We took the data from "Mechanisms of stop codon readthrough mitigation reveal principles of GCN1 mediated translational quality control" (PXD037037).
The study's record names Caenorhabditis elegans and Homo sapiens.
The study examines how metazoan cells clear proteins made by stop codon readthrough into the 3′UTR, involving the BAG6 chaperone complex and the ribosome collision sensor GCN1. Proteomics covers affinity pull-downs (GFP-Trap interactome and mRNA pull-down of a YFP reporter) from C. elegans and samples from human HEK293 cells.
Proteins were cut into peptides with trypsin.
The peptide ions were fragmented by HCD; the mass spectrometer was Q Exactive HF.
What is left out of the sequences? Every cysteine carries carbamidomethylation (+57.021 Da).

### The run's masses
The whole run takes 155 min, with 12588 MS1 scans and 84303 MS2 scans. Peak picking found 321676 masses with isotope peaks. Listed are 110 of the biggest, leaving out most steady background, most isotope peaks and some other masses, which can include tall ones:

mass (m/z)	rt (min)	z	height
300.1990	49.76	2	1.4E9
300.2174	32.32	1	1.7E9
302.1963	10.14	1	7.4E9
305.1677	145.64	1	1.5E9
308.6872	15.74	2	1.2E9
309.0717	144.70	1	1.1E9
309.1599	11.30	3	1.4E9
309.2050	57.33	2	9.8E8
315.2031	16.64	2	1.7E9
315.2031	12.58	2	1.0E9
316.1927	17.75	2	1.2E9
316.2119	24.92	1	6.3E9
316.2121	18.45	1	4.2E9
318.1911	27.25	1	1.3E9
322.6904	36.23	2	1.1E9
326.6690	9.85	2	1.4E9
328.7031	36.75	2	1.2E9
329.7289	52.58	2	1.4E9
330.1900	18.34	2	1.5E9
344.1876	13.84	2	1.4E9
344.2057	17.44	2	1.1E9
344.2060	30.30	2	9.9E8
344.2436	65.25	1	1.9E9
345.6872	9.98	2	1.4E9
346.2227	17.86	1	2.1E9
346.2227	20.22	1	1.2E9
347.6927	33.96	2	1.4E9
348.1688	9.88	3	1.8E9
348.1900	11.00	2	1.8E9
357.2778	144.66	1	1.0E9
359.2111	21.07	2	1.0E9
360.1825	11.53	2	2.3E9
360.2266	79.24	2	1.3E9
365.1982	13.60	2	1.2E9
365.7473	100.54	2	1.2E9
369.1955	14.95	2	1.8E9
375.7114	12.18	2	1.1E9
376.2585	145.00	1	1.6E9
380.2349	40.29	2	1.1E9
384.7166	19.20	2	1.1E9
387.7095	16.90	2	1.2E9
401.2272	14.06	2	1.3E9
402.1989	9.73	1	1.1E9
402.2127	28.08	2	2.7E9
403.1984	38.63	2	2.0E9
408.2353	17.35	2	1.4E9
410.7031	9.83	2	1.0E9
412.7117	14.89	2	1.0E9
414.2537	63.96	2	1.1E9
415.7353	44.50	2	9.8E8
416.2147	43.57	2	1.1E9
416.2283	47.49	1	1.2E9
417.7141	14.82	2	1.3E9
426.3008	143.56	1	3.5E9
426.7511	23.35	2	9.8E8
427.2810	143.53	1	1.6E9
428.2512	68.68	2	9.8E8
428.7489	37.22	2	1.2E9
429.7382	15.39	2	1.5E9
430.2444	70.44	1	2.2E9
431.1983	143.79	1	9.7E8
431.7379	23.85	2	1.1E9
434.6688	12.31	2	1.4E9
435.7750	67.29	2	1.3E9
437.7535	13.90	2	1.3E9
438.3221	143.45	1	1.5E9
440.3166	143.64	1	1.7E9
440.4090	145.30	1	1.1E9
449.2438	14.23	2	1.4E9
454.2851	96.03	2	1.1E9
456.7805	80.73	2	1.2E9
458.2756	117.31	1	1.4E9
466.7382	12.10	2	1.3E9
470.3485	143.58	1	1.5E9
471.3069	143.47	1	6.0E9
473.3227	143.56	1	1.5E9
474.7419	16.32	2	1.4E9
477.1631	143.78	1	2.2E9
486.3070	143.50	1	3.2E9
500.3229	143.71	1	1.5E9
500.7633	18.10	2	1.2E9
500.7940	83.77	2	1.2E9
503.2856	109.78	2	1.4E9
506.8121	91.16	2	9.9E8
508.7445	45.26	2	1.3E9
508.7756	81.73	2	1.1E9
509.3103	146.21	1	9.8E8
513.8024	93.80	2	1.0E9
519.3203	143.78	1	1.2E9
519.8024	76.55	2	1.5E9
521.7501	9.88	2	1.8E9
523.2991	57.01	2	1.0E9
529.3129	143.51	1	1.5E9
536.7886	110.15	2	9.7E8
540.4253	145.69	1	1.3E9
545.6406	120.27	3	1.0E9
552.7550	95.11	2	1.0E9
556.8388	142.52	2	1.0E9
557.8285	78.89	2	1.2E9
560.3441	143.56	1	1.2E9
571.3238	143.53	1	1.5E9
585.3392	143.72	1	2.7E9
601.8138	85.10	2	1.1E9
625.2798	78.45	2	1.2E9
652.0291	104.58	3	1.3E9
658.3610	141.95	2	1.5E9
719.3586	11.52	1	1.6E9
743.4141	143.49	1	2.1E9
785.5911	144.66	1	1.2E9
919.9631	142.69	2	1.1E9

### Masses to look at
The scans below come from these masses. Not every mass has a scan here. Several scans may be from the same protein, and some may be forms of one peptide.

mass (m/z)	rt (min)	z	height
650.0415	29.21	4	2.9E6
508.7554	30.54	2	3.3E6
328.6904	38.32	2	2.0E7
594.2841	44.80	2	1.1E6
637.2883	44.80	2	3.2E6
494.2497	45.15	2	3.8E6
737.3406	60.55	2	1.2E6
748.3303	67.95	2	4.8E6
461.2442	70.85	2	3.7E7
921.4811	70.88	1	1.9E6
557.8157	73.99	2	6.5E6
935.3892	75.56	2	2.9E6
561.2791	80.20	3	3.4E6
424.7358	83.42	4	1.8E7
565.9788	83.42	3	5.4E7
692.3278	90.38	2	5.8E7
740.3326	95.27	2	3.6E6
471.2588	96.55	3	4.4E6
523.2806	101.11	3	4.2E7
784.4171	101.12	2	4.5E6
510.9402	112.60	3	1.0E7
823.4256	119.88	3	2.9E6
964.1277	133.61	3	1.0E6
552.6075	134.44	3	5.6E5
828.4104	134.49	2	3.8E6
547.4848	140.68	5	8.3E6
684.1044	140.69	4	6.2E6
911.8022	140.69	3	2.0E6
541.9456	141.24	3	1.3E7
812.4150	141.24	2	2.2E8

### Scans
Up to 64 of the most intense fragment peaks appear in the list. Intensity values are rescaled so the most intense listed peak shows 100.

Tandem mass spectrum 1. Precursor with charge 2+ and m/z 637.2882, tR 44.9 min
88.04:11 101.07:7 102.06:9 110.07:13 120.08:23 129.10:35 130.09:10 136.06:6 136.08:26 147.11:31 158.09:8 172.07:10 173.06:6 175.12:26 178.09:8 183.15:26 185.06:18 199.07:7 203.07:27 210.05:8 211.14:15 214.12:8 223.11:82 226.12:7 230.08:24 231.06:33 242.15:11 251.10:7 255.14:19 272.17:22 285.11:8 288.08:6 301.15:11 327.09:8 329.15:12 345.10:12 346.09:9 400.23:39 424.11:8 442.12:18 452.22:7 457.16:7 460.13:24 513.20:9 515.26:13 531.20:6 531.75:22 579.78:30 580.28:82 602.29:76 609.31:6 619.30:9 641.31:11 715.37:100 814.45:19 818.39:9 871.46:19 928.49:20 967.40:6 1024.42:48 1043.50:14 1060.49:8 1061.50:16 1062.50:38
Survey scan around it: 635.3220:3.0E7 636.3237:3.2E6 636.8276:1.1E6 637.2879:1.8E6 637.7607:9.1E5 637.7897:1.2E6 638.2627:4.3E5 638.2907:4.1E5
Proposed peptide: DDDGGVISDQPR (firm, 99%)
Protein: Synaptosomal-associated protein (ric-4, A5PEW5)
Peak assignments:
a1: 88.04
immonium Q: 101.07
y1-17: 158.09
int. DG: 173.06
y1: 175.12
a2: 203.07
int. GGV: 214.12
int. QP: 226.12
int. DGG: 230.08
b2: 231.06
y2-17: 255.14
y2: 272.17
int. DDG: 288.08
int. DGGV: 329.15
int. DDGG: 345.10
b3: 346.09
y3: 400.23
b5-18: 442.12
b5: 460.13
y4: 515.26
y11^2: 579.78
y5: 602.29
y6: 715.37
y7: 814.45
y8: 871.46
y9: 928.49
y10: 1043.50

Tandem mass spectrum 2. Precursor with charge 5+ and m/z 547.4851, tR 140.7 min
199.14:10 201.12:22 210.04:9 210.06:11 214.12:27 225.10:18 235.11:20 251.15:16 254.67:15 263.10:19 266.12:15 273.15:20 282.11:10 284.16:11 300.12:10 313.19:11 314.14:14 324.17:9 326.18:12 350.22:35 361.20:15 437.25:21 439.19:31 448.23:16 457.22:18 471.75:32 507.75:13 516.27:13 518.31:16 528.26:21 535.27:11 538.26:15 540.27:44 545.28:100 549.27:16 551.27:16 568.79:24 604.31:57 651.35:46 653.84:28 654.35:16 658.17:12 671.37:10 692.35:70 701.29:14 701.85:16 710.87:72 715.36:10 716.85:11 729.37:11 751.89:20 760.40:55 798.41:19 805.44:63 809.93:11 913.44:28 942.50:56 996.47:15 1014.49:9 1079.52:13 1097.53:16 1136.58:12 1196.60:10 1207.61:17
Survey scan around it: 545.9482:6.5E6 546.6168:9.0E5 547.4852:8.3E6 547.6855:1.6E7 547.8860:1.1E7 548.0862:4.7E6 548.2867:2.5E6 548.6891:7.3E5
Proposed peptide: IVHSVDFDTTVVNVAGHHLFPSWR (firm, 99%)
Protein: Fibronectin type-III domain-containing protein (cle-1, G5EGA4)
Peak assignments:
int. VV: 199.14
int. TV: 201.12
int. VN: 214.12
int. HS: 225.10
int. DF-28: 235.11
int. HL: 251.15
int. DF: 263.10
int. AGH: 266.12
y4^2: 273.15
int. VVN: 313.19
int. VHS: 324.17
b6^2: 326.18
b3: 350.22
y2: 361.20
b4: 437.25
int. HSVD: 439.19
y3: 448.23
b8^2: 457.22
y7^2: 471.75
b9^2: 507.75
b5-18: 518.31
y4-17: 528.26
y4: 545.28
b10-18^2: 549.27
y9^2: 568.79
y10^2: 604.31
b6: 651.35
y11^2: 653.84
y5: 692.35
y12-18^2: 701.85
y12^2: 710.87
y13-17^2: 751.89
y13^2: 760.40
b7: 798.41
y6: 805.44
y14^2: 809.93
b8: 913.44
y7: 942.50
b9-18: 996.47
b9: 1014.49
b10-18: 1097.53
y9: 1136.58
b11-18: 1196.60
y10: 1207.61

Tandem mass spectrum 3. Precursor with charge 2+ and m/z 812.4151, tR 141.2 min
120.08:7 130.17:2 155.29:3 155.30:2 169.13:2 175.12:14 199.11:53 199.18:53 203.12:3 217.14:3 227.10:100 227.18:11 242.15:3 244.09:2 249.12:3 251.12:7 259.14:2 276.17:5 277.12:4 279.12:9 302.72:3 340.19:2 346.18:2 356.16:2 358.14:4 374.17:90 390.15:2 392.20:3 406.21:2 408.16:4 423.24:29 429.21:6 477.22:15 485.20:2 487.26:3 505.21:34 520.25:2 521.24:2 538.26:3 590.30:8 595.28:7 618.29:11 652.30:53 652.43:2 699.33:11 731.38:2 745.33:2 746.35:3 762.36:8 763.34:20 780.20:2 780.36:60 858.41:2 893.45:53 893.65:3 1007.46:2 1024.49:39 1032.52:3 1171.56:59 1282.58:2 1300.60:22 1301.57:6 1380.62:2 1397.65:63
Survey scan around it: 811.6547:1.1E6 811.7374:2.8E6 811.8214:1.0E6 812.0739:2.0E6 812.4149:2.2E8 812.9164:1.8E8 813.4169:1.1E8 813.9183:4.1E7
Proposed peptide: IIPEFMIQGGDFTR (firm, 99%)
Protein: Peptidyl-prolyl cis-trans isomerase 7 (cyn-7, P52015) (or a close relative)
Peak assignments:
immonium F: 120.08
y1: 175.12
int. PE-28: 199.11
a2: 199.18
int. PE: 227.10
b2: 227.18
int. IQ: 242.15
int. FT: 249.12
int. FM-28: 251.12
y2-17: 259.14
y2: 276.17
int. EF: 277.12
int. FM: 279.12
int. IPE: 340.19
int. PEF-18: 356.16
int. PEF: 374.17
int. EFM-18: 390.15
int. FMI: 392.20
y3-17: 406.21
int. EFM: 408.16
y3: 423.24
int. IPEF: 487.26
int. PEFM: 505.21
y4-18: 520.25
y4-17: 521.24
y4: 538.26
y5: 595.28
int. PEFMI: 618.29
y6: 652.30
y12^2: 699.33
b6: 731.38
y7-18: 762.36
y7-17: 763.34
y7: 780.36
y8: 893.45
y9-17: 1007.46
y9: 1024.49
y10: 1171.56
y11-18: 1282.58
y11: 1300.60
y12-17: 1380.62
y12: 1397.65

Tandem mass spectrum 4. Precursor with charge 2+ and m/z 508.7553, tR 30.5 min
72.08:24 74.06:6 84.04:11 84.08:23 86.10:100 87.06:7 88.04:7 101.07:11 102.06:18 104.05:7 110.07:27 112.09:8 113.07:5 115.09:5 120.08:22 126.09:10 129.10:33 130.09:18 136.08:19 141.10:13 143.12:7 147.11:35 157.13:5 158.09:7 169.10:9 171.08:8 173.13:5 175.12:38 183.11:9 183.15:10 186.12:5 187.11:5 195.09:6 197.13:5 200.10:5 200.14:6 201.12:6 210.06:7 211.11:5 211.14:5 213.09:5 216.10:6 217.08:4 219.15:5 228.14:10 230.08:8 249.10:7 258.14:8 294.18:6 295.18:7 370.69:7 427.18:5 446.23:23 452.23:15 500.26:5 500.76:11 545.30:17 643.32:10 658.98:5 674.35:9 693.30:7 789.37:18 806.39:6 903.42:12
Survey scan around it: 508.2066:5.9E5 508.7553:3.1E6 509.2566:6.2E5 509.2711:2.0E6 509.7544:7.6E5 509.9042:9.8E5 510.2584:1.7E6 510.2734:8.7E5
Proposed peptide: LNDEVAAER (firm, 99%)
Protein: Uncharacterized protein (CELE_Y87G2A.1, Q9U1Q6)
Peak assignments:
immonium V: 72.08
immonium E-18: 84.04
immonium L/I: 86.10
immonium N: 87.06
immonium D: 88.04
immonium E: 102.06
immonium R-17: 112.09
y1-17: 158.09
y1: 175.12
a2: 200.14
b2-17: 211.11
b2: 228.14
y4: 446.23
y5: 545.30
y6: 674.35
y7: 789.37
y8: 903.42

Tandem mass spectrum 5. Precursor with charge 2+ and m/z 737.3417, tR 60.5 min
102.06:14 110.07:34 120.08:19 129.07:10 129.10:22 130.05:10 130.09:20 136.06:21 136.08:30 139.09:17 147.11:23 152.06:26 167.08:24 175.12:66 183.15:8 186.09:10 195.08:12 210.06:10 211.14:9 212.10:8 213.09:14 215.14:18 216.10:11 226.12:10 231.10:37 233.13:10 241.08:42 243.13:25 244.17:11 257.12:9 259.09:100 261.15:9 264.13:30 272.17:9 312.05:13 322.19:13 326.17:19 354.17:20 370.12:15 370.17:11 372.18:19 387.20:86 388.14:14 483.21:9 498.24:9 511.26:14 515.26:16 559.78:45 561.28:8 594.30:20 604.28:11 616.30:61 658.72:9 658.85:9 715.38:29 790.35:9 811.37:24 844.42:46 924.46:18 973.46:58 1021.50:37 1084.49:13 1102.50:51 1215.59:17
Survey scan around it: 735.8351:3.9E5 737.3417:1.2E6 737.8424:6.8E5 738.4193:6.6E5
Proposed peptide: EEIEEEVTQPDR (firm, 99%)
Protein: Ras-related protein Rab-44 (rabr-2, Q9XXA4)
Peak assignments:
a1: 102.06
y1: 175.12
int. PD: 213.09
int. EI-28: 215.14
int. QP: 226.12
a2: 231.10
b2-18: 241.08
int. EI: 243.13
b2: 259.09
b3-18: 354.17
int. EEE-18: 370.12
y3-17: 370.17
b3: 372.18
y3: 387.20
int. EEE: 388.14
b4-18: 483.21
y4-17: 498.24
y4: 515.26
y5: 616.30
y6: 715.38
y7: 844.42
y8: 973.46
y9-18: 1084.49
y9: 1102.50
y10: 1215.59

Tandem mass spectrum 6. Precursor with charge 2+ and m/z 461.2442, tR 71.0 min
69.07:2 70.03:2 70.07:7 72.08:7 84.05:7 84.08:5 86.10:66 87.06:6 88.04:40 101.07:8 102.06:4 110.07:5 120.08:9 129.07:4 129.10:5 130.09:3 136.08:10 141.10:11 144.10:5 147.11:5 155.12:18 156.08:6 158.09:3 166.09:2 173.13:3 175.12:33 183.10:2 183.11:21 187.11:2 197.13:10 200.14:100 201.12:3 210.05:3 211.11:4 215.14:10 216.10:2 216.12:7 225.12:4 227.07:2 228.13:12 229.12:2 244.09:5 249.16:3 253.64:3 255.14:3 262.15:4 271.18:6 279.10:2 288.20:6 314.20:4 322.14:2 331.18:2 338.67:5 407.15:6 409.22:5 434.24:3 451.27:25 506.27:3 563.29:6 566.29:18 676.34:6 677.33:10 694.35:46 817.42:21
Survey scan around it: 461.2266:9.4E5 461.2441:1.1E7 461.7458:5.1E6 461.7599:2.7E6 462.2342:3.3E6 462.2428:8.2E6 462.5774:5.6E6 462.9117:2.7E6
Proposed peptide: INQDYIR (good, 85%)
Protein: S1 RNA-binding domain-containing protein 1 (SRBD1, Q8N5C6, Homo sapiens)
Peak assignments:
immonium Q-17: 84.05
immonium L/I: 86.10
immonium N: 87.06
immonium D: 88.04
immonium Q: 101.07
immonium Y: 136.08
y1-17: 158.09
y1: 175.12
a2: 200.14
b2-17: 211.11
int. QD-28: 216.10
b2: 228.13
int. QD: 244.09
y2-17: 271.18
int. DY: 279.10
y2: 288.20
y5-18^2: 338.67
y3-17: 434.24
y3: 451.27
y4: 566.29
y5-18: 676.34
y5-17: 677.33
y5: 694.35

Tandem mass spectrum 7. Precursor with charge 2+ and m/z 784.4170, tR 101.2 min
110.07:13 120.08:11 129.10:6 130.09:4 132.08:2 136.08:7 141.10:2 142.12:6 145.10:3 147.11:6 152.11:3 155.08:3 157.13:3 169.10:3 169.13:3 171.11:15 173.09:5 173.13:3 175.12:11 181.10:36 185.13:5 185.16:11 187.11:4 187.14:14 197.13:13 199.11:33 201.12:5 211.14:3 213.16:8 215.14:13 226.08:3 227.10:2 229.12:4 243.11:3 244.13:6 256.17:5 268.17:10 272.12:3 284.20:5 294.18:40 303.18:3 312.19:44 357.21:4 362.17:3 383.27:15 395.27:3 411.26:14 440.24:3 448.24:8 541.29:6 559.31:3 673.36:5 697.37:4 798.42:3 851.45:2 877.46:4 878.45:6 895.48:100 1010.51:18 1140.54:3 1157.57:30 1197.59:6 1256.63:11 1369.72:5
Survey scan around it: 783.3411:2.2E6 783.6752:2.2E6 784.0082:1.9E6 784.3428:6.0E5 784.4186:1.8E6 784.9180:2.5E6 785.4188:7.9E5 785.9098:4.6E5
Proposed peptide: PTLVFDPTGVTHQR (firm, 99%)
Protein: Cytochrome c oxidase subunit 4 (CELE_F36A2.7, P90860)
Peak assignments:
immonium H: 110.07
immonium F: 120.08
a2: 171.11
int. VT-28: 173.13
y1: 175.12
b2-18: 181.10
int. LV-28: 185.16
int. TL-28: 187.14
int. TL-18: 197.13
b2: 199.11
int. VT: 201.12
int. LV: 213.16
int. TL: 215.14
a3: 284.20
b3-18: 294.18
y2: 303.18
b3: 312.19
int. VFD: 362.17
a4: 383.27
b4: 411.26
y3: 440.24
y8^2: 448.24
y4: 541.29
b6: 673.36
y6: 697.37
y7: 798.42
y8-18: 877.46
y8-17: 878.45
y8: 895.48
y9: 1010.51
y10-17: 1140.54
y10: 1157.57
y11: 1256.63
y12: 1369.72

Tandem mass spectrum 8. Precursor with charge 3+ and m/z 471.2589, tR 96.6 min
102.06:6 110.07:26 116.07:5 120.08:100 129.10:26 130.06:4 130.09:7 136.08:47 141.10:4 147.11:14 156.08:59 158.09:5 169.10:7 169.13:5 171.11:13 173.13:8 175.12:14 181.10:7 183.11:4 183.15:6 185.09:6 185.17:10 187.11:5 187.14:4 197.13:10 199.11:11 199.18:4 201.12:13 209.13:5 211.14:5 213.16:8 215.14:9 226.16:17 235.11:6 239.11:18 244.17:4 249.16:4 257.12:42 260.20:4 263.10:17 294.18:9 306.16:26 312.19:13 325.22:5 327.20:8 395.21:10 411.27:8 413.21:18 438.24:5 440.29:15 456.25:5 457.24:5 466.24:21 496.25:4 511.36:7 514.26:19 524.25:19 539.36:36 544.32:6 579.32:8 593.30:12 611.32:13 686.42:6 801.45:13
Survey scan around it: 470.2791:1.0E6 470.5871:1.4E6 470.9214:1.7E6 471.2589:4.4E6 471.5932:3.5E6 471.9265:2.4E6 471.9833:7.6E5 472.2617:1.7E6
Proposed peptide: KPTLVFDPTGVTH (firm, 99%)
Protein: Cytochrome c oxidase subunit 4 (CELE_F36A2.7, P90860)
Peak assignments:
immonium H: 110.07
immonium F: 120.08
y1: 156.08
int. PT-28: 171.11
int. VT-28: 173.13
int. PT-18: 181.10
int. VT-18: 183.11
int. LV-28: 185.17
int. TL-28: 187.14
int. TL-18: 197.13
int. PT: 199.11
int. VT: 201.12
b2-17: 209.13
int. LV: 213.16
int. TL: 215.14
b2: 226.16
int. FD-28: 235.11
y2-18: 239.11
y2: 257.12
int. FD: 263.10
int. PTL-18: 294.18
y6^2: 306.16
int. PTL: 312.19
b3: 327.20
y4-18: 395.21
y4: 413.21
b4: 440.29
int. PTGVT: 456.25
y5-18: 496.25
a5: 511.36
y5: 514.26
b5: 539.36
y6-18: 593.30
y6: 611.32
b6: 686.42
b7: 801.45

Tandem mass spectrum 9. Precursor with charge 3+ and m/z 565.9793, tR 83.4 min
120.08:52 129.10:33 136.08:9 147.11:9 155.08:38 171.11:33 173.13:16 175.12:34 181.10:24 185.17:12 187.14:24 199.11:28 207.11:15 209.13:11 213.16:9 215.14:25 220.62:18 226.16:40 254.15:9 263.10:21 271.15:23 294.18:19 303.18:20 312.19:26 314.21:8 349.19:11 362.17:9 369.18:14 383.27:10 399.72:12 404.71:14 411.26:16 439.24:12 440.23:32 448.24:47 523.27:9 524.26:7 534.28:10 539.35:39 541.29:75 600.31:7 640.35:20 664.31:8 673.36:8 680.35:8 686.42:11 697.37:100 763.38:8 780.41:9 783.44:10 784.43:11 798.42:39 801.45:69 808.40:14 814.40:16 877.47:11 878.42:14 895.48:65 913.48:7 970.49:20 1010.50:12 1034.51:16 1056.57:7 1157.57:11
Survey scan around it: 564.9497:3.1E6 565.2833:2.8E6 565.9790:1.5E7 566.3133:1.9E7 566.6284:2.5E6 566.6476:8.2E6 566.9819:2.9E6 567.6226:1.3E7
Against scan 7, this peptide measures about 128.10 Da heavier. The peaks in common include that scan's y3, y4, y6, y7, y8, y8^2, y9 and y10. Moved by the same mass: scan 7's b4 to 539.35 (b5 here), b6 to 801.45 (b7 here).
Proposed peptide: KPTLVFDPTGVTHQR (firm, 99%)
Protein: Cytochrome c oxidase subunit 4 (CELE_F36A2.7, P90860)
Peak assignments:
immonium F: 120.08
int. PT-28: 171.11
y1: 175.12
int. PT-18: 181.10
int. LV-28: 185.17
int. TL-28: 187.14
int. PT: 199.11
b2-17: 209.13
int. LV: 213.16
int. TL: 215.14
y3^2: 220.62
b2: 226.16
int. FD: 263.10
y4^2: 271.15
int. PTL-18: 294.18
y2: 303.18
int. PTL: 312.19
int. TLV: 314.21
y6^2: 349.19
int. VFD: 362.17
y7^2: 399.72
int. PTLV: 411.26
y8-18^2: 439.24
y3: 440.23
y8^2: 448.24
y4-18: 523.27
b5: 539.35
y4: 541.29
y5: 640.35
int. PTLVFD: 673.36
y6-17: 680.35
b6: 686.42
y6: 697.37
y7-18: 780.41
b7-18: 783.44
b7-17: 784.43
y7: 798.42
b7: 801.45
y8-18: 877.47
y8: 895.48
y9: 1010.50
b10: 1056.57
y10: 1157.57

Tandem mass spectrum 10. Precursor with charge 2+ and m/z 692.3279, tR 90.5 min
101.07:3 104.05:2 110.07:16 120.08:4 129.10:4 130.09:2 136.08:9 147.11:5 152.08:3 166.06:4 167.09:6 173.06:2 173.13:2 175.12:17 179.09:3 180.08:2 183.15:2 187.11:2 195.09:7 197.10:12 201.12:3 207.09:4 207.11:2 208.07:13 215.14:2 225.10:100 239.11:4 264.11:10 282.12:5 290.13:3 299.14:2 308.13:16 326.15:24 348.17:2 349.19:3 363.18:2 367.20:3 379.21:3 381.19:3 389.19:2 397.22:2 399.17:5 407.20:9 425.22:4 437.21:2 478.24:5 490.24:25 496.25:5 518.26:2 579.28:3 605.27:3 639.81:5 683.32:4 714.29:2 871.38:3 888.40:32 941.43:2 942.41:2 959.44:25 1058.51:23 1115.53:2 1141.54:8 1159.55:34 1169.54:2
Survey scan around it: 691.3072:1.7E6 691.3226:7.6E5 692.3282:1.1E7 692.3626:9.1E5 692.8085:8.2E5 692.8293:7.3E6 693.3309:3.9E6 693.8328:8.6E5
Proposed peptide: SHTVAPWDWER (firm, 99%)
Protein: Cytochrome c oxidase subunit 4 (CELE_F36A2.7, P90860)
Peak assignments:
immonium H: 110.07
int. TV-28: 173.13
y1: 175.12
a2: 197.10
int. TV: 201.12
b2-18: 207.09
b2: 225.10
int. HT: 239.11
b3-18: 308.13
b3: 326.15
b7-18^2: 381.19
a4: 397.22
int. PWD: 399.17
b4-18: 407.20
b4: 425.22
b5-18: 478.24
y3: 490.24
b5: 496.25
y4: 605.27
y10-18^2: 639.81
prec-18^2: 683.32
int. PWDWE: 714.29
y6-17: 871.38
y6: 888.40
y7-18: 941.43
y7-17: 942.41
y7: 959.44
y8: 1058.51
y9-18: 1141.54
y9: 1159.55

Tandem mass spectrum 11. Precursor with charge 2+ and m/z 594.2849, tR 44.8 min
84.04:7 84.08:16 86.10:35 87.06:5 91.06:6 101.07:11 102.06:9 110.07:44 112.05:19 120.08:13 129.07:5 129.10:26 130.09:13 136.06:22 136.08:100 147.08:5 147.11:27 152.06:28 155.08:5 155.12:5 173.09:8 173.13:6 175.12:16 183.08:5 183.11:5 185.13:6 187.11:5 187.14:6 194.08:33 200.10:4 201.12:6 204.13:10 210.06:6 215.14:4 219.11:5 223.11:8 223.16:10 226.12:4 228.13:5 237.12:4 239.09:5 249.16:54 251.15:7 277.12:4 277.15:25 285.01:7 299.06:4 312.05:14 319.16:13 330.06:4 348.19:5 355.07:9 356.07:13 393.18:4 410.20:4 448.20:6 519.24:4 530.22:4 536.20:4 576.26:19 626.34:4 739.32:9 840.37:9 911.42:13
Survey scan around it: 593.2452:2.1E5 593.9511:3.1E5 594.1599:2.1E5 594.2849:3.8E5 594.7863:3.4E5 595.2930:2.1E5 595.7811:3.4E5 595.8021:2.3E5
Proposed peptide: YLATYGAEDGK (firm, 99%)
Protein: WD_REPEATS_REGION domain-containing protein (rbc-2, Q9BL05)
Peak assignments:
immonium E-18: 84.04
immonium K-17: 84.08
immonium L/I: 86.10
int. GA-28: 101.07
immonium E: 102.06
int. GA: 129.07
y1-18: 129.10
y1-17: 130.09
immonium Y: 136.08
y1: 147.11
int. AT-18: 155.08
int. AT: 173.09
int. LA: 185.13
y2-17: 187.11
y2: 204.13
a2: 249.16
b2: 277.15
y3: 319.16
b3: 348.19
int. ATYG: 393.18
y4: 448.20
y5: 519.24
y6: 576.26
y7: 739.32
y8: 840.37
y9: 911.42

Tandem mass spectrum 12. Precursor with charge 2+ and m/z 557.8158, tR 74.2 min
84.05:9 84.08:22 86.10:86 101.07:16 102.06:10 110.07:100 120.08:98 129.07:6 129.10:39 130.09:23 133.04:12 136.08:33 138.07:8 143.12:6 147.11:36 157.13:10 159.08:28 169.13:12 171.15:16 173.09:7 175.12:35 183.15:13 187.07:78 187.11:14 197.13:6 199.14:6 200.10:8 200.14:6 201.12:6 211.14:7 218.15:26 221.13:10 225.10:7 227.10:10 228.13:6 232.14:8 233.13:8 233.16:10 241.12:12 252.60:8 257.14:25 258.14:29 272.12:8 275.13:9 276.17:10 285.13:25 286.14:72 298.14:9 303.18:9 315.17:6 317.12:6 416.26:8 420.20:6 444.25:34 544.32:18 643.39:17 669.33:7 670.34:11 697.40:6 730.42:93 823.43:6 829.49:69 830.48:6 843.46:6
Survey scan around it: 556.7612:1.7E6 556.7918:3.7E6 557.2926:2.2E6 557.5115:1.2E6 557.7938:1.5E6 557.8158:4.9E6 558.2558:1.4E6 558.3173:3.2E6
Proposed peptide: DAVVSVQIQR (firm, 99%)
Protein: Uncharacterized protein R144.12 (R144.12, Q629J5)
Peak assignments:
immonium Q-17: 84.05
immonium L/I: 86.10
immonium Q: 101.07
a2: 159.08
y1: 175.12
b2: 187.07
a3: 258.14
b3: 286.14
y2: 303.18
int. SVQ: 315.17
y3: 416.26
y4: 544.32
y5: 643.39
y6: 730.42
y7: 829.49

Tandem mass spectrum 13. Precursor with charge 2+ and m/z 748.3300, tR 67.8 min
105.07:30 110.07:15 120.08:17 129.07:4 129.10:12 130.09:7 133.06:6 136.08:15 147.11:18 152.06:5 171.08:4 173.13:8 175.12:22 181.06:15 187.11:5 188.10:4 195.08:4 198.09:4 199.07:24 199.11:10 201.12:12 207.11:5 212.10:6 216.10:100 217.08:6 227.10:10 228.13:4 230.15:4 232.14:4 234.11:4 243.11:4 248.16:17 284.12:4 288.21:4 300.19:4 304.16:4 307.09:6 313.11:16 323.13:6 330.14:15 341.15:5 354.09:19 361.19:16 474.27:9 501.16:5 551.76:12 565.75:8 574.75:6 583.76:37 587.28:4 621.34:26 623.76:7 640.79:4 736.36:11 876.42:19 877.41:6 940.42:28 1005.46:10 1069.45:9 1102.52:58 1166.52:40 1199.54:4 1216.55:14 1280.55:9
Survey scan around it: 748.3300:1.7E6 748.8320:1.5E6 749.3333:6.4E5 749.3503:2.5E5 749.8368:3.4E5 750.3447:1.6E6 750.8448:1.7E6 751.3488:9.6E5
Proposed peptide: SQNPEGM[+15.9949]DFLGER (firm, 99%)
Protein: Uncharacterized protein R144.12 (R144.12, Q629J5)
Peak assignments:
immonium F: 120.08
y1: 175.12
a2: 188.10
b2-18: 198.09
b2-17: 199.07
int. PE-28: 199.11
int. NP: 212.10
b2: 216.10
int. PE: 227.10
int. QN: 243.11
int. PEG: 284.12
y2: 304.16
b3-17: 313.11
int. NPE-18: 323.13
b3: 330.14
int. NPE: 341.15
y3: 361.19
y4: 474.27
y10-64^2: 551.76
y10-18^2: 574.75
y10^2: 583.76
y5: 621.34
y11^2: 640.79
y6: 736.36
y8-64: 876.42
y8: 940.42
y9-64: 1005.46
y9: 1069.45
y10-64: 1102.52
y10: 1166.52
y11-64: 1216.55
y11: 1280.55

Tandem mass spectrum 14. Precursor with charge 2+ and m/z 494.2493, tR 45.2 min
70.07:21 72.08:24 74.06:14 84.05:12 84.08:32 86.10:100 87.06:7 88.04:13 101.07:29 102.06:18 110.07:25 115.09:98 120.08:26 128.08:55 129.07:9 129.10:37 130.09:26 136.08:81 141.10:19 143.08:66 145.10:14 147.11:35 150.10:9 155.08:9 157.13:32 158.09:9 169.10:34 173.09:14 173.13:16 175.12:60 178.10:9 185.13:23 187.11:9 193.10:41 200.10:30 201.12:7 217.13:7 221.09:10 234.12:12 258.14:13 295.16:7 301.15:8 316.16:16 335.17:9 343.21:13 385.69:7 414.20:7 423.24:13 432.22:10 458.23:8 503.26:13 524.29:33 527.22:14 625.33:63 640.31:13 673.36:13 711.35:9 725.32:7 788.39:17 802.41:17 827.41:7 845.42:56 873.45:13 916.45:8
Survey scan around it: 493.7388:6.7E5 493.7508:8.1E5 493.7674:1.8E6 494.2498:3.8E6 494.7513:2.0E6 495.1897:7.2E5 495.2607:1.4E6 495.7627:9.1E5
Proposed peptide: AAGYTTTFR (firm, 99%)
Protein: Fibronectin type-III domain-containing protein (cle-1, G5EGA4)
Peak assignments:
immonium T: 74.06
a2: 115.09
immonium F: 120.08
immonium Y: 136.08
b2: 143.08
y1-17: 158.09
y1: 175.12
b3: 200.10
y6-18^2: 385.69
y7-18^2: 414.20
y3: 423.24
y4: 524.29
y5: 625.33
y6: 788.39
y7-18: 827.41
y7: 845.42
y8: 916.45

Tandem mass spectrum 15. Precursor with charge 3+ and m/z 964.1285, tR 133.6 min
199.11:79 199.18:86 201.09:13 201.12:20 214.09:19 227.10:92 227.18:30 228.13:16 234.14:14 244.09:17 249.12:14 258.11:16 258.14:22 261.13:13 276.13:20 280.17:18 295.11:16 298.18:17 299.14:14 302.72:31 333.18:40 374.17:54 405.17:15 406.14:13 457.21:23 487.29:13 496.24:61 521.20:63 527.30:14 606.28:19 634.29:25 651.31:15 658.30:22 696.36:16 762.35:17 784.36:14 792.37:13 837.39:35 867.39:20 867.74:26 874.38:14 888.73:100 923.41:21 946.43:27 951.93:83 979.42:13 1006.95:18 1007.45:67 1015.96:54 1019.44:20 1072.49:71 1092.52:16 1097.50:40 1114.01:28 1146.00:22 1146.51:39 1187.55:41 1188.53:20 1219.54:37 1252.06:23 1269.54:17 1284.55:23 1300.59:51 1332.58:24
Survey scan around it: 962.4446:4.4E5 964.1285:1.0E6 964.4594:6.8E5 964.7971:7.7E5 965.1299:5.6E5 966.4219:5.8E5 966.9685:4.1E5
Proposed peptide: IIPEFM[+15.9949]IQGGDFTRGN[+0.9840]GTGGESIYGEK (good, 90%)
Protein: Peptidyl-prolyl cis-trans isomerase 7 (cyn-7, P52015)
Peak assignments:
a2: 199.18
b2: 227.18
int. GGE: 244.09
y2-18: 258.14
y3: 333.18
int. PEF: 374.17
y4: 496.24
int. PEFM[+15.9949]: 521.20
int. PEFM[+15.9949]I: 634.29
y6: 696.36
y16^2: 837.39
y25^3: 888.73
y18^2: 923.41
y19^2: 951.93
y20-18^2: 1006.95
y20-17^2: 1007.45
y20^2: 1015.96
y21^2: 1072.49
y11: 1097.50
y22-64^2: 1114.01
y22^2: 1146.00
y22^2 13C: 1146.51
y23-64^2: 1187.55
y23^2: 1219.54
y13: 1269.54
y25-64^2: 1300.59
y25^2: 1332.58

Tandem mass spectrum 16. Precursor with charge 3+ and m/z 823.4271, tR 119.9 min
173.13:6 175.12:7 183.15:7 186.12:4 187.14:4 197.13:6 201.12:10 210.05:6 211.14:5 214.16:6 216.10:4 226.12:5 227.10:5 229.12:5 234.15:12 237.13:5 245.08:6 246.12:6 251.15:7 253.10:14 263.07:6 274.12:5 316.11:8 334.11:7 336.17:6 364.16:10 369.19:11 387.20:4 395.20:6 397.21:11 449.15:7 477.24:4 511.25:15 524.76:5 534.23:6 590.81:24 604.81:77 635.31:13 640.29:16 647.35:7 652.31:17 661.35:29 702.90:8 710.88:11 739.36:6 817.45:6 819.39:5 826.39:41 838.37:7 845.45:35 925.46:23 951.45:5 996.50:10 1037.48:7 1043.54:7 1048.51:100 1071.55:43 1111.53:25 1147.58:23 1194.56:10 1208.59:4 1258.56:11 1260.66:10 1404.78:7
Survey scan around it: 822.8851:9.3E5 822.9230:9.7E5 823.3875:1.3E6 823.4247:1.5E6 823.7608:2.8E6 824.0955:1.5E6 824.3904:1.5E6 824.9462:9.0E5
Proposed peptide: RYSVEPLPEHLVPIADQEYGR (firm, 99%)
Protein: Uncharacterized protein R144.12 (R144.12, Q629J5)
Peak assignments:
y1: 175.12
int. PL-28: 183.15
int. VP: 197.13
int. PL: 211.14
int. EP: 227.10
int. VE: 229.12
int. HL: 251.15
int. PEH: 364.16
y3: 395.20
int. LPEH: 477.24
y9^2: 524.76
b10^2: 604.81
b5: 635.31
y5: 652.31
b11^2: 661.35
b12^2: 710.88
a7: 817.45
y7: 838.37
b7: 845.45
y8: 951.45
y9: 1048.51
b9: 1071.55
y10: 1147.58
y11: 1260.66
Probable second peptide in the scan: LSWM[+15.9949]DAVSVENYSK (2+), giving b2 201.12, y2 234.15, b3 387.20, y3 397.21, y4 511.25, b4 534.23, y5 640.29, y7 826.39, y8 925.46, y9 996.50, y10 1111.53, y11 1258.56

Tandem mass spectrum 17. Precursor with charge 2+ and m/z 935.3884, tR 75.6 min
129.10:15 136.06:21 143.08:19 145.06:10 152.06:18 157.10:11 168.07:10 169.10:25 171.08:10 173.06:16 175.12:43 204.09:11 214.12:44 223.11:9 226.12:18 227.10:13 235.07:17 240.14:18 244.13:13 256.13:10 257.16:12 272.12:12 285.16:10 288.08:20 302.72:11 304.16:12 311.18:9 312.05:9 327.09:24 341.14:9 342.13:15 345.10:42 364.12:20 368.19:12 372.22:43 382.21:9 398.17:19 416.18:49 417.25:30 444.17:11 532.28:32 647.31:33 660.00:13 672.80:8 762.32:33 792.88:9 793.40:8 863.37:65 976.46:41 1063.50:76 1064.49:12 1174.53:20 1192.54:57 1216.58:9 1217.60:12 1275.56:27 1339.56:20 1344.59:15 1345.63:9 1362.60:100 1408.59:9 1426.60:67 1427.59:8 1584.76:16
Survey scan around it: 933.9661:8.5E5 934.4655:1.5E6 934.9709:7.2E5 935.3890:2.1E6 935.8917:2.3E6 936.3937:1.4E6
Proposed peptide: GDDGVSM[+15.9949]ESLTDDDIER (firm, 99%)
Protein: Fibronectin type-III domain-containing protein (cle-1, G5EGA4)
Peak assignments:
int. GV-28: 129.10
a2: 145.06
int. GV: 157.10
b2: 173.06
y1: 175.12
int. GVS-18: 226.12
int. SM[+15.9949]: 235.07
int. GVS: 244.13
int. DGV: 272.12
b3: 288.08
y2: 304.16
b4-18: 327.09
b4: 345.10
int. SM[+15.9949]E: 364.12
a5: 416.18
y3: 417.25
b5: 444.17
y4: 532.28
y5: 647.31
y6: 762.32
y7: 863.37
y8: 976.46
y9: 1063.50
y10-18: 1174.53
y10: 1192.54
y11: 1339.56
y12-64: 1362.60
y12-18: 1408.59
y12: 1426.60

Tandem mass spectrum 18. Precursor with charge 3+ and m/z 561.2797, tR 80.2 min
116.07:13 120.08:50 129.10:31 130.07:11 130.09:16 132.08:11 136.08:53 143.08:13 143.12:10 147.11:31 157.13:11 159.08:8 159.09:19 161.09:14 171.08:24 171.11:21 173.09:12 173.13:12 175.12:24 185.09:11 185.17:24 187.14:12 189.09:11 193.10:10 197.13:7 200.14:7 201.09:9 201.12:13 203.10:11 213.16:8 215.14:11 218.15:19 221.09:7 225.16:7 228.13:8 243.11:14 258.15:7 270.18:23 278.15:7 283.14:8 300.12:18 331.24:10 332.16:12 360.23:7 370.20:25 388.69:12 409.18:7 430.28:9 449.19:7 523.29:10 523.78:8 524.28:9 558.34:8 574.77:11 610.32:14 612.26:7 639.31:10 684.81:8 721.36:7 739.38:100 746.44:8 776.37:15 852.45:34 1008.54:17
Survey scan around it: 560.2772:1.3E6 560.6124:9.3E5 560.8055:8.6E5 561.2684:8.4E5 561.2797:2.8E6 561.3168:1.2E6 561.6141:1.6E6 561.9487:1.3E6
Proposed peptide: STEYFTTIPSHSVGR (good, 90%)
Protein: sphinganine-1-phosphate aldolase (spl-2, Q17456)
Peak assignments:
immonium F: 120.08
immonium Y: 136.08
a2: 161.09
b2-18: 171.08
y1: 175.12
b2: 189.09
y5^2: 278.15
b3-18: 300.12
y7^2: 370.20
int. PSHS: 409.18
y7-18: 721.36
y7: 739.38

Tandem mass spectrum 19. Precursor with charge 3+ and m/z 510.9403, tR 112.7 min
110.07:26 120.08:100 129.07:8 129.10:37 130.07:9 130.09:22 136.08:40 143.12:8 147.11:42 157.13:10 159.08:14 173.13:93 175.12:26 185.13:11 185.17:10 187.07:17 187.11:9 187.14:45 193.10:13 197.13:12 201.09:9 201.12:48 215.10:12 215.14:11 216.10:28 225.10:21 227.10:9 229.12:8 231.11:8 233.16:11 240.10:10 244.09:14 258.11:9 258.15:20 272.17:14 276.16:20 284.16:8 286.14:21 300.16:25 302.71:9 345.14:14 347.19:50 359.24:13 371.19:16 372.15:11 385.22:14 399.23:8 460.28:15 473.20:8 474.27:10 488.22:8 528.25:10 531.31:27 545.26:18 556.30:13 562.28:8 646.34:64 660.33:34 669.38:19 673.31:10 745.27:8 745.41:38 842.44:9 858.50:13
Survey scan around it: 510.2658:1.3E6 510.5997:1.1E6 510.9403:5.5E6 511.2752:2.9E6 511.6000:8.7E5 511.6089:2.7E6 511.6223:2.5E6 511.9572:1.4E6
Proposed peptide: not identified

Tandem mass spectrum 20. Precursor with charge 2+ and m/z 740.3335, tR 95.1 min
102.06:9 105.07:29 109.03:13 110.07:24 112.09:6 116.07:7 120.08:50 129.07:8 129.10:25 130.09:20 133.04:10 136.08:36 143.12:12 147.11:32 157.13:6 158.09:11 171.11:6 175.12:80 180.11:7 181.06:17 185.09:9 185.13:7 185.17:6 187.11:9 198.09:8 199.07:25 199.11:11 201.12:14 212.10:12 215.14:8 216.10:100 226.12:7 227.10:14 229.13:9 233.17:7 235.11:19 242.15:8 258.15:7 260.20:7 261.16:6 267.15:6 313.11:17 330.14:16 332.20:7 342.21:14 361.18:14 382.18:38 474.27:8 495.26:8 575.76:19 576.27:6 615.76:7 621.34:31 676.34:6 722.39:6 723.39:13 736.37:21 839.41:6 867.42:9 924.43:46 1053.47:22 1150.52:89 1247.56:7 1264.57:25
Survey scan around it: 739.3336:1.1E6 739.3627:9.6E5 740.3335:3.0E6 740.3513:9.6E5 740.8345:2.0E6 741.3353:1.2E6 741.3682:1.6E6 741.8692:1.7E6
Against scan 13, the neutral mass is about 15.99 Da lighter. Shared peaks include scan 13's b2, b3, y1, y3, y4 and y5. Shifted by that mass, divided by the ion's charge: that scan's y8 to 924.43, y9 to 1053.47, y10 to 1150.52, y10^2 to 575.76, y11 to 1264.57.
Proposed peptide: SQNPEGMDFLGER (firm, 99%)
Protein: Uncharacterized protein R144.12 (R144.12, Q629J5)
Peak assignments:
immonium E: 102.06
immonium R-17: 112.09
immonium F: 120.08
int. LG-28: 143.12
y1-17: 158.09
int. LG: 171.11
y1: 175.12
b2-18: 198.09
b2-17: 199.07
int. PE-28: 199.11
int. NP: 212.10
b2: 216.10
int. PE: 227.10
int. FL-28: 233.17
int. FL: 261.16
b3-17: 313.11
b3: 330.14
y3: 361.18
y4: 474.27
y10^2: 575.76
y5: 621.34
y8: 924.43
y9: 1053.47
y10: 1150.52
y11: 1264.57

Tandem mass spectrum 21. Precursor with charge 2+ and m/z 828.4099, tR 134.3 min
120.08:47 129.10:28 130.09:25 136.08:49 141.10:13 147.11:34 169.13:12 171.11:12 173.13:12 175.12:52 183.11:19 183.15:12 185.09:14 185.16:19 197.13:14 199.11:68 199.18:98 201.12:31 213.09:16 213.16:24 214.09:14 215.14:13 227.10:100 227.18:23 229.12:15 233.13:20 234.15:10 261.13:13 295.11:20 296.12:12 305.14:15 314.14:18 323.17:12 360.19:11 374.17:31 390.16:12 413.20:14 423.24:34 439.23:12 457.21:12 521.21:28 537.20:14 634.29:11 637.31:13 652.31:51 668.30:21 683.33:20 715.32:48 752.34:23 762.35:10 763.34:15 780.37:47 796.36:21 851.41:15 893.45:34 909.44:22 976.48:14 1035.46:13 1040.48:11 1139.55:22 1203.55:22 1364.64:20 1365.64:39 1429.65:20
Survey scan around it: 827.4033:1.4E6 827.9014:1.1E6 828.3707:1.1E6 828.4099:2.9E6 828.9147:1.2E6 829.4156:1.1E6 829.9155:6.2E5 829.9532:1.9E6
Against scan 3, this peptide measures about 31.99 Da heavier. Recurring here: scan 3's b2, y1, y3, y6, y7 and y8. Shifted by that mass, divided by the ion's charge: scan 3's y10 to 1203.55, y12 to 1429.65, y12^2 to 715.32.
Proposed peptide: IIPEFM[+31.9898]IQGGDFTR (good, 90%)
Protein: Peptidyl-prolyl cis-trans isomerase 7 (cyn-7, P52015) (or a close relative)
Peak assignments:
immonium F: 120.08
y1: 175.12
a2: 199.18
b2: 227.18
int. PEF: 374.17
y3: 423.24
int. PEFM[+31.9898]: 537.20
y6-18: 634.29
y6: 652.31
y12^2: 715.32
y7-18: 762.35
y7-17: 763.34
y7: 780.37
y8: 893.45
y10: 1203.55
y12: 1429.65

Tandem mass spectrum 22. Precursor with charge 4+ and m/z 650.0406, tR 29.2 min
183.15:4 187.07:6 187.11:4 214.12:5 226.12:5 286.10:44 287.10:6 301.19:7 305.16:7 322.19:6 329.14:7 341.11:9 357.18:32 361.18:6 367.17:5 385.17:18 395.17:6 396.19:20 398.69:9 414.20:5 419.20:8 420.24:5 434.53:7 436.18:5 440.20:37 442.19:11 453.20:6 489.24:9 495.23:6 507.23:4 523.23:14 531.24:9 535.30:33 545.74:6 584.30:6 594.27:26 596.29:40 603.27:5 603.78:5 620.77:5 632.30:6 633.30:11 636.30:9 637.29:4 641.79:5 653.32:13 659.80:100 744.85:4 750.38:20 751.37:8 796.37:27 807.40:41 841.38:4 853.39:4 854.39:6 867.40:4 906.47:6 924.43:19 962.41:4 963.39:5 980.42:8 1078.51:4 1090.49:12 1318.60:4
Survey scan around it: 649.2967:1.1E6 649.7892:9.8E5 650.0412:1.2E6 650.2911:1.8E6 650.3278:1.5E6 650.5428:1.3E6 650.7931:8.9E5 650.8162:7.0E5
Proposed peptide: GEP[+15.9949]GPQGPSGNDGIP[+15.9949]GSHGAP[+15.9949]GHQGER (speculative, 30%)
Protein: Fibronectin type-III domain-containing protein (cle-1, G5EGA4), if the peptide is right
Peak assignments:
b2: 187.07
y3: 361.18
int. P[+15.9949]GSH: 395.17
int. P[+15.9949]GPQ: 396.19
y7^2: 398.69
b5-18: 436.18
y13^3: 440.20
y4: 489.24
int. P[+15.9949]GSHGA: 523.23
y10^2: 531.24
y12-18^2: 594.27
y12^2: 603.27
y12^2 13C: 603.78
y13^2: 659.80
y15^2: 744.85
y7: 796.37
y8: 867.40
y9: 924.43
y13: 1318.60

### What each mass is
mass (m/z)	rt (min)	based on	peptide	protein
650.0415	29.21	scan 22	GEP[+15.9949]GPQGPSGNDGIP[+15.9949]GSHGAP[+15.9949]GHQGER (only a guess)	cle-1, if the peptide is right
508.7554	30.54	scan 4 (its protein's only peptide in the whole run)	LNDEVAAER	Uncharacterized protein (Q9U1Q6) (rests on one peptide)
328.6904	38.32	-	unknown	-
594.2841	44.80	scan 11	YLATYGAEDGK	rbc-2
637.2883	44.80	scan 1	DDDGGVISDQPR	ric-4
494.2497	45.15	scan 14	AAGYTTTFR	cle-1
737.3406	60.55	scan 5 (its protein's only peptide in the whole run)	EEIEEEVTQPDR	rabr-2 (rests on one peptide)
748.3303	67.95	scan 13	SQNPEGM[+15.9949]DFLGER	R144.12
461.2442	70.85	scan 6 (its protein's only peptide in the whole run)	INQDYIR	SRBD1 (rests on one peptide)
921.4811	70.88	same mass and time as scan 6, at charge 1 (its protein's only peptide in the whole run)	INQDYIR	SRBD1 (rests on one peptide)
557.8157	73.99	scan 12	DAVVSVQIQR	R144.12
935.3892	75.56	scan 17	GDDGVSM[+15.9949]ESLTDDDIER	cle-1
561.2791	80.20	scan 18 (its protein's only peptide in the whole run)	STEYFTTIPSHSVGR	spl-2 (rests on one peptide)
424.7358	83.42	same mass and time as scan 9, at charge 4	KPTLVFDPTGVTHQR	Cytochrome c oxidase subunit 4 (P90860)
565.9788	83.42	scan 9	KPTLVFDPTGVTHQR	Cytochrome c oxidase subunit 4 (P90860)
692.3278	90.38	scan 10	SHTVAPWDWER	Cytochrome c oxidase subunit 4 (P90860)
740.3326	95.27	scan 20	SQNPEGMDFLGER	R144.12
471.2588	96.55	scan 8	KPTLVFDPTGVTH	Cytochrome c oxidase subunit 4 (P90860)
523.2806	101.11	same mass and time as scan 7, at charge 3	PTLVFDPTGVTHQR	Cytochrome c oxidase subunit 4 (P90860)
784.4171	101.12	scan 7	PTLVFDPTGVTHQR	Cytochrome c oxidase subunit 4 (P90860)
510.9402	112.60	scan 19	unknown	-
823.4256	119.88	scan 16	RYSVEPLPEHLVPIADQEYGR	R144.12
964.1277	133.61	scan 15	IIPEFM[+15.9949]IQGGDFTRGN[+0.9840]GTGGESIYGEK	cyn-7
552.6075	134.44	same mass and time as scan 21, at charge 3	IIPEFM[+31.9898]IQGGDFTR	cyn-7 (or a close relative)
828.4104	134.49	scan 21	IIPEFM[+31.9898]IQGGDFTR	cyn-7 (or a close relative)
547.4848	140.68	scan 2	IVHSVDFDTTVVNVAGHHLFPSWR	cle-1
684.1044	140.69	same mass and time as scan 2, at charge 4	IVHSVDFDTTVVNVAGHHLFPSWR	cle-1
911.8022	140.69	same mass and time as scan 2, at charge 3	IVHSVDFDTTVVNVAGHHLFPSWR	cle-1
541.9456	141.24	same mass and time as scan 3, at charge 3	IIPEFMIQGGDFTR	cyn-7 (or a close relative)
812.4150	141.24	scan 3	IIPEFMIQGGDFTR	cyn-7 (or a close relative)

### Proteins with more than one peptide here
- Scans 2, 14 and 17: 3 peptides of Fibronectin type-III domain-containing protein (cle-1, G5EGA4). These scans cover residues 811-827, 1019-1027 and 1040-1063 of its 1175 residues. Scan 22 may belong here too.
- Scans 3, 15 and 21: 2 peptides of Peptidyl-prolyl cis-trans isomerase 7 (cyn-7, P52015). These scans cover residues 63-89 of its 171 residues. 1 of the peptides could also come from a close relative.
- Scans 7, 8, 9 and 10: 4 peptides of Cytochrome c oxidase subunit 4 (CELE_F36A2.7, P90860). These scans cover residues 114-124 and 132-146 of its 167 residues.
- Scans 12, 13, 16 and 20: 3 peptides of Uncharacterized protein R144.12 (R144.12, Q629J5). These scans cover residues 55-75, 86-95 and 137-149 of its 333 residues.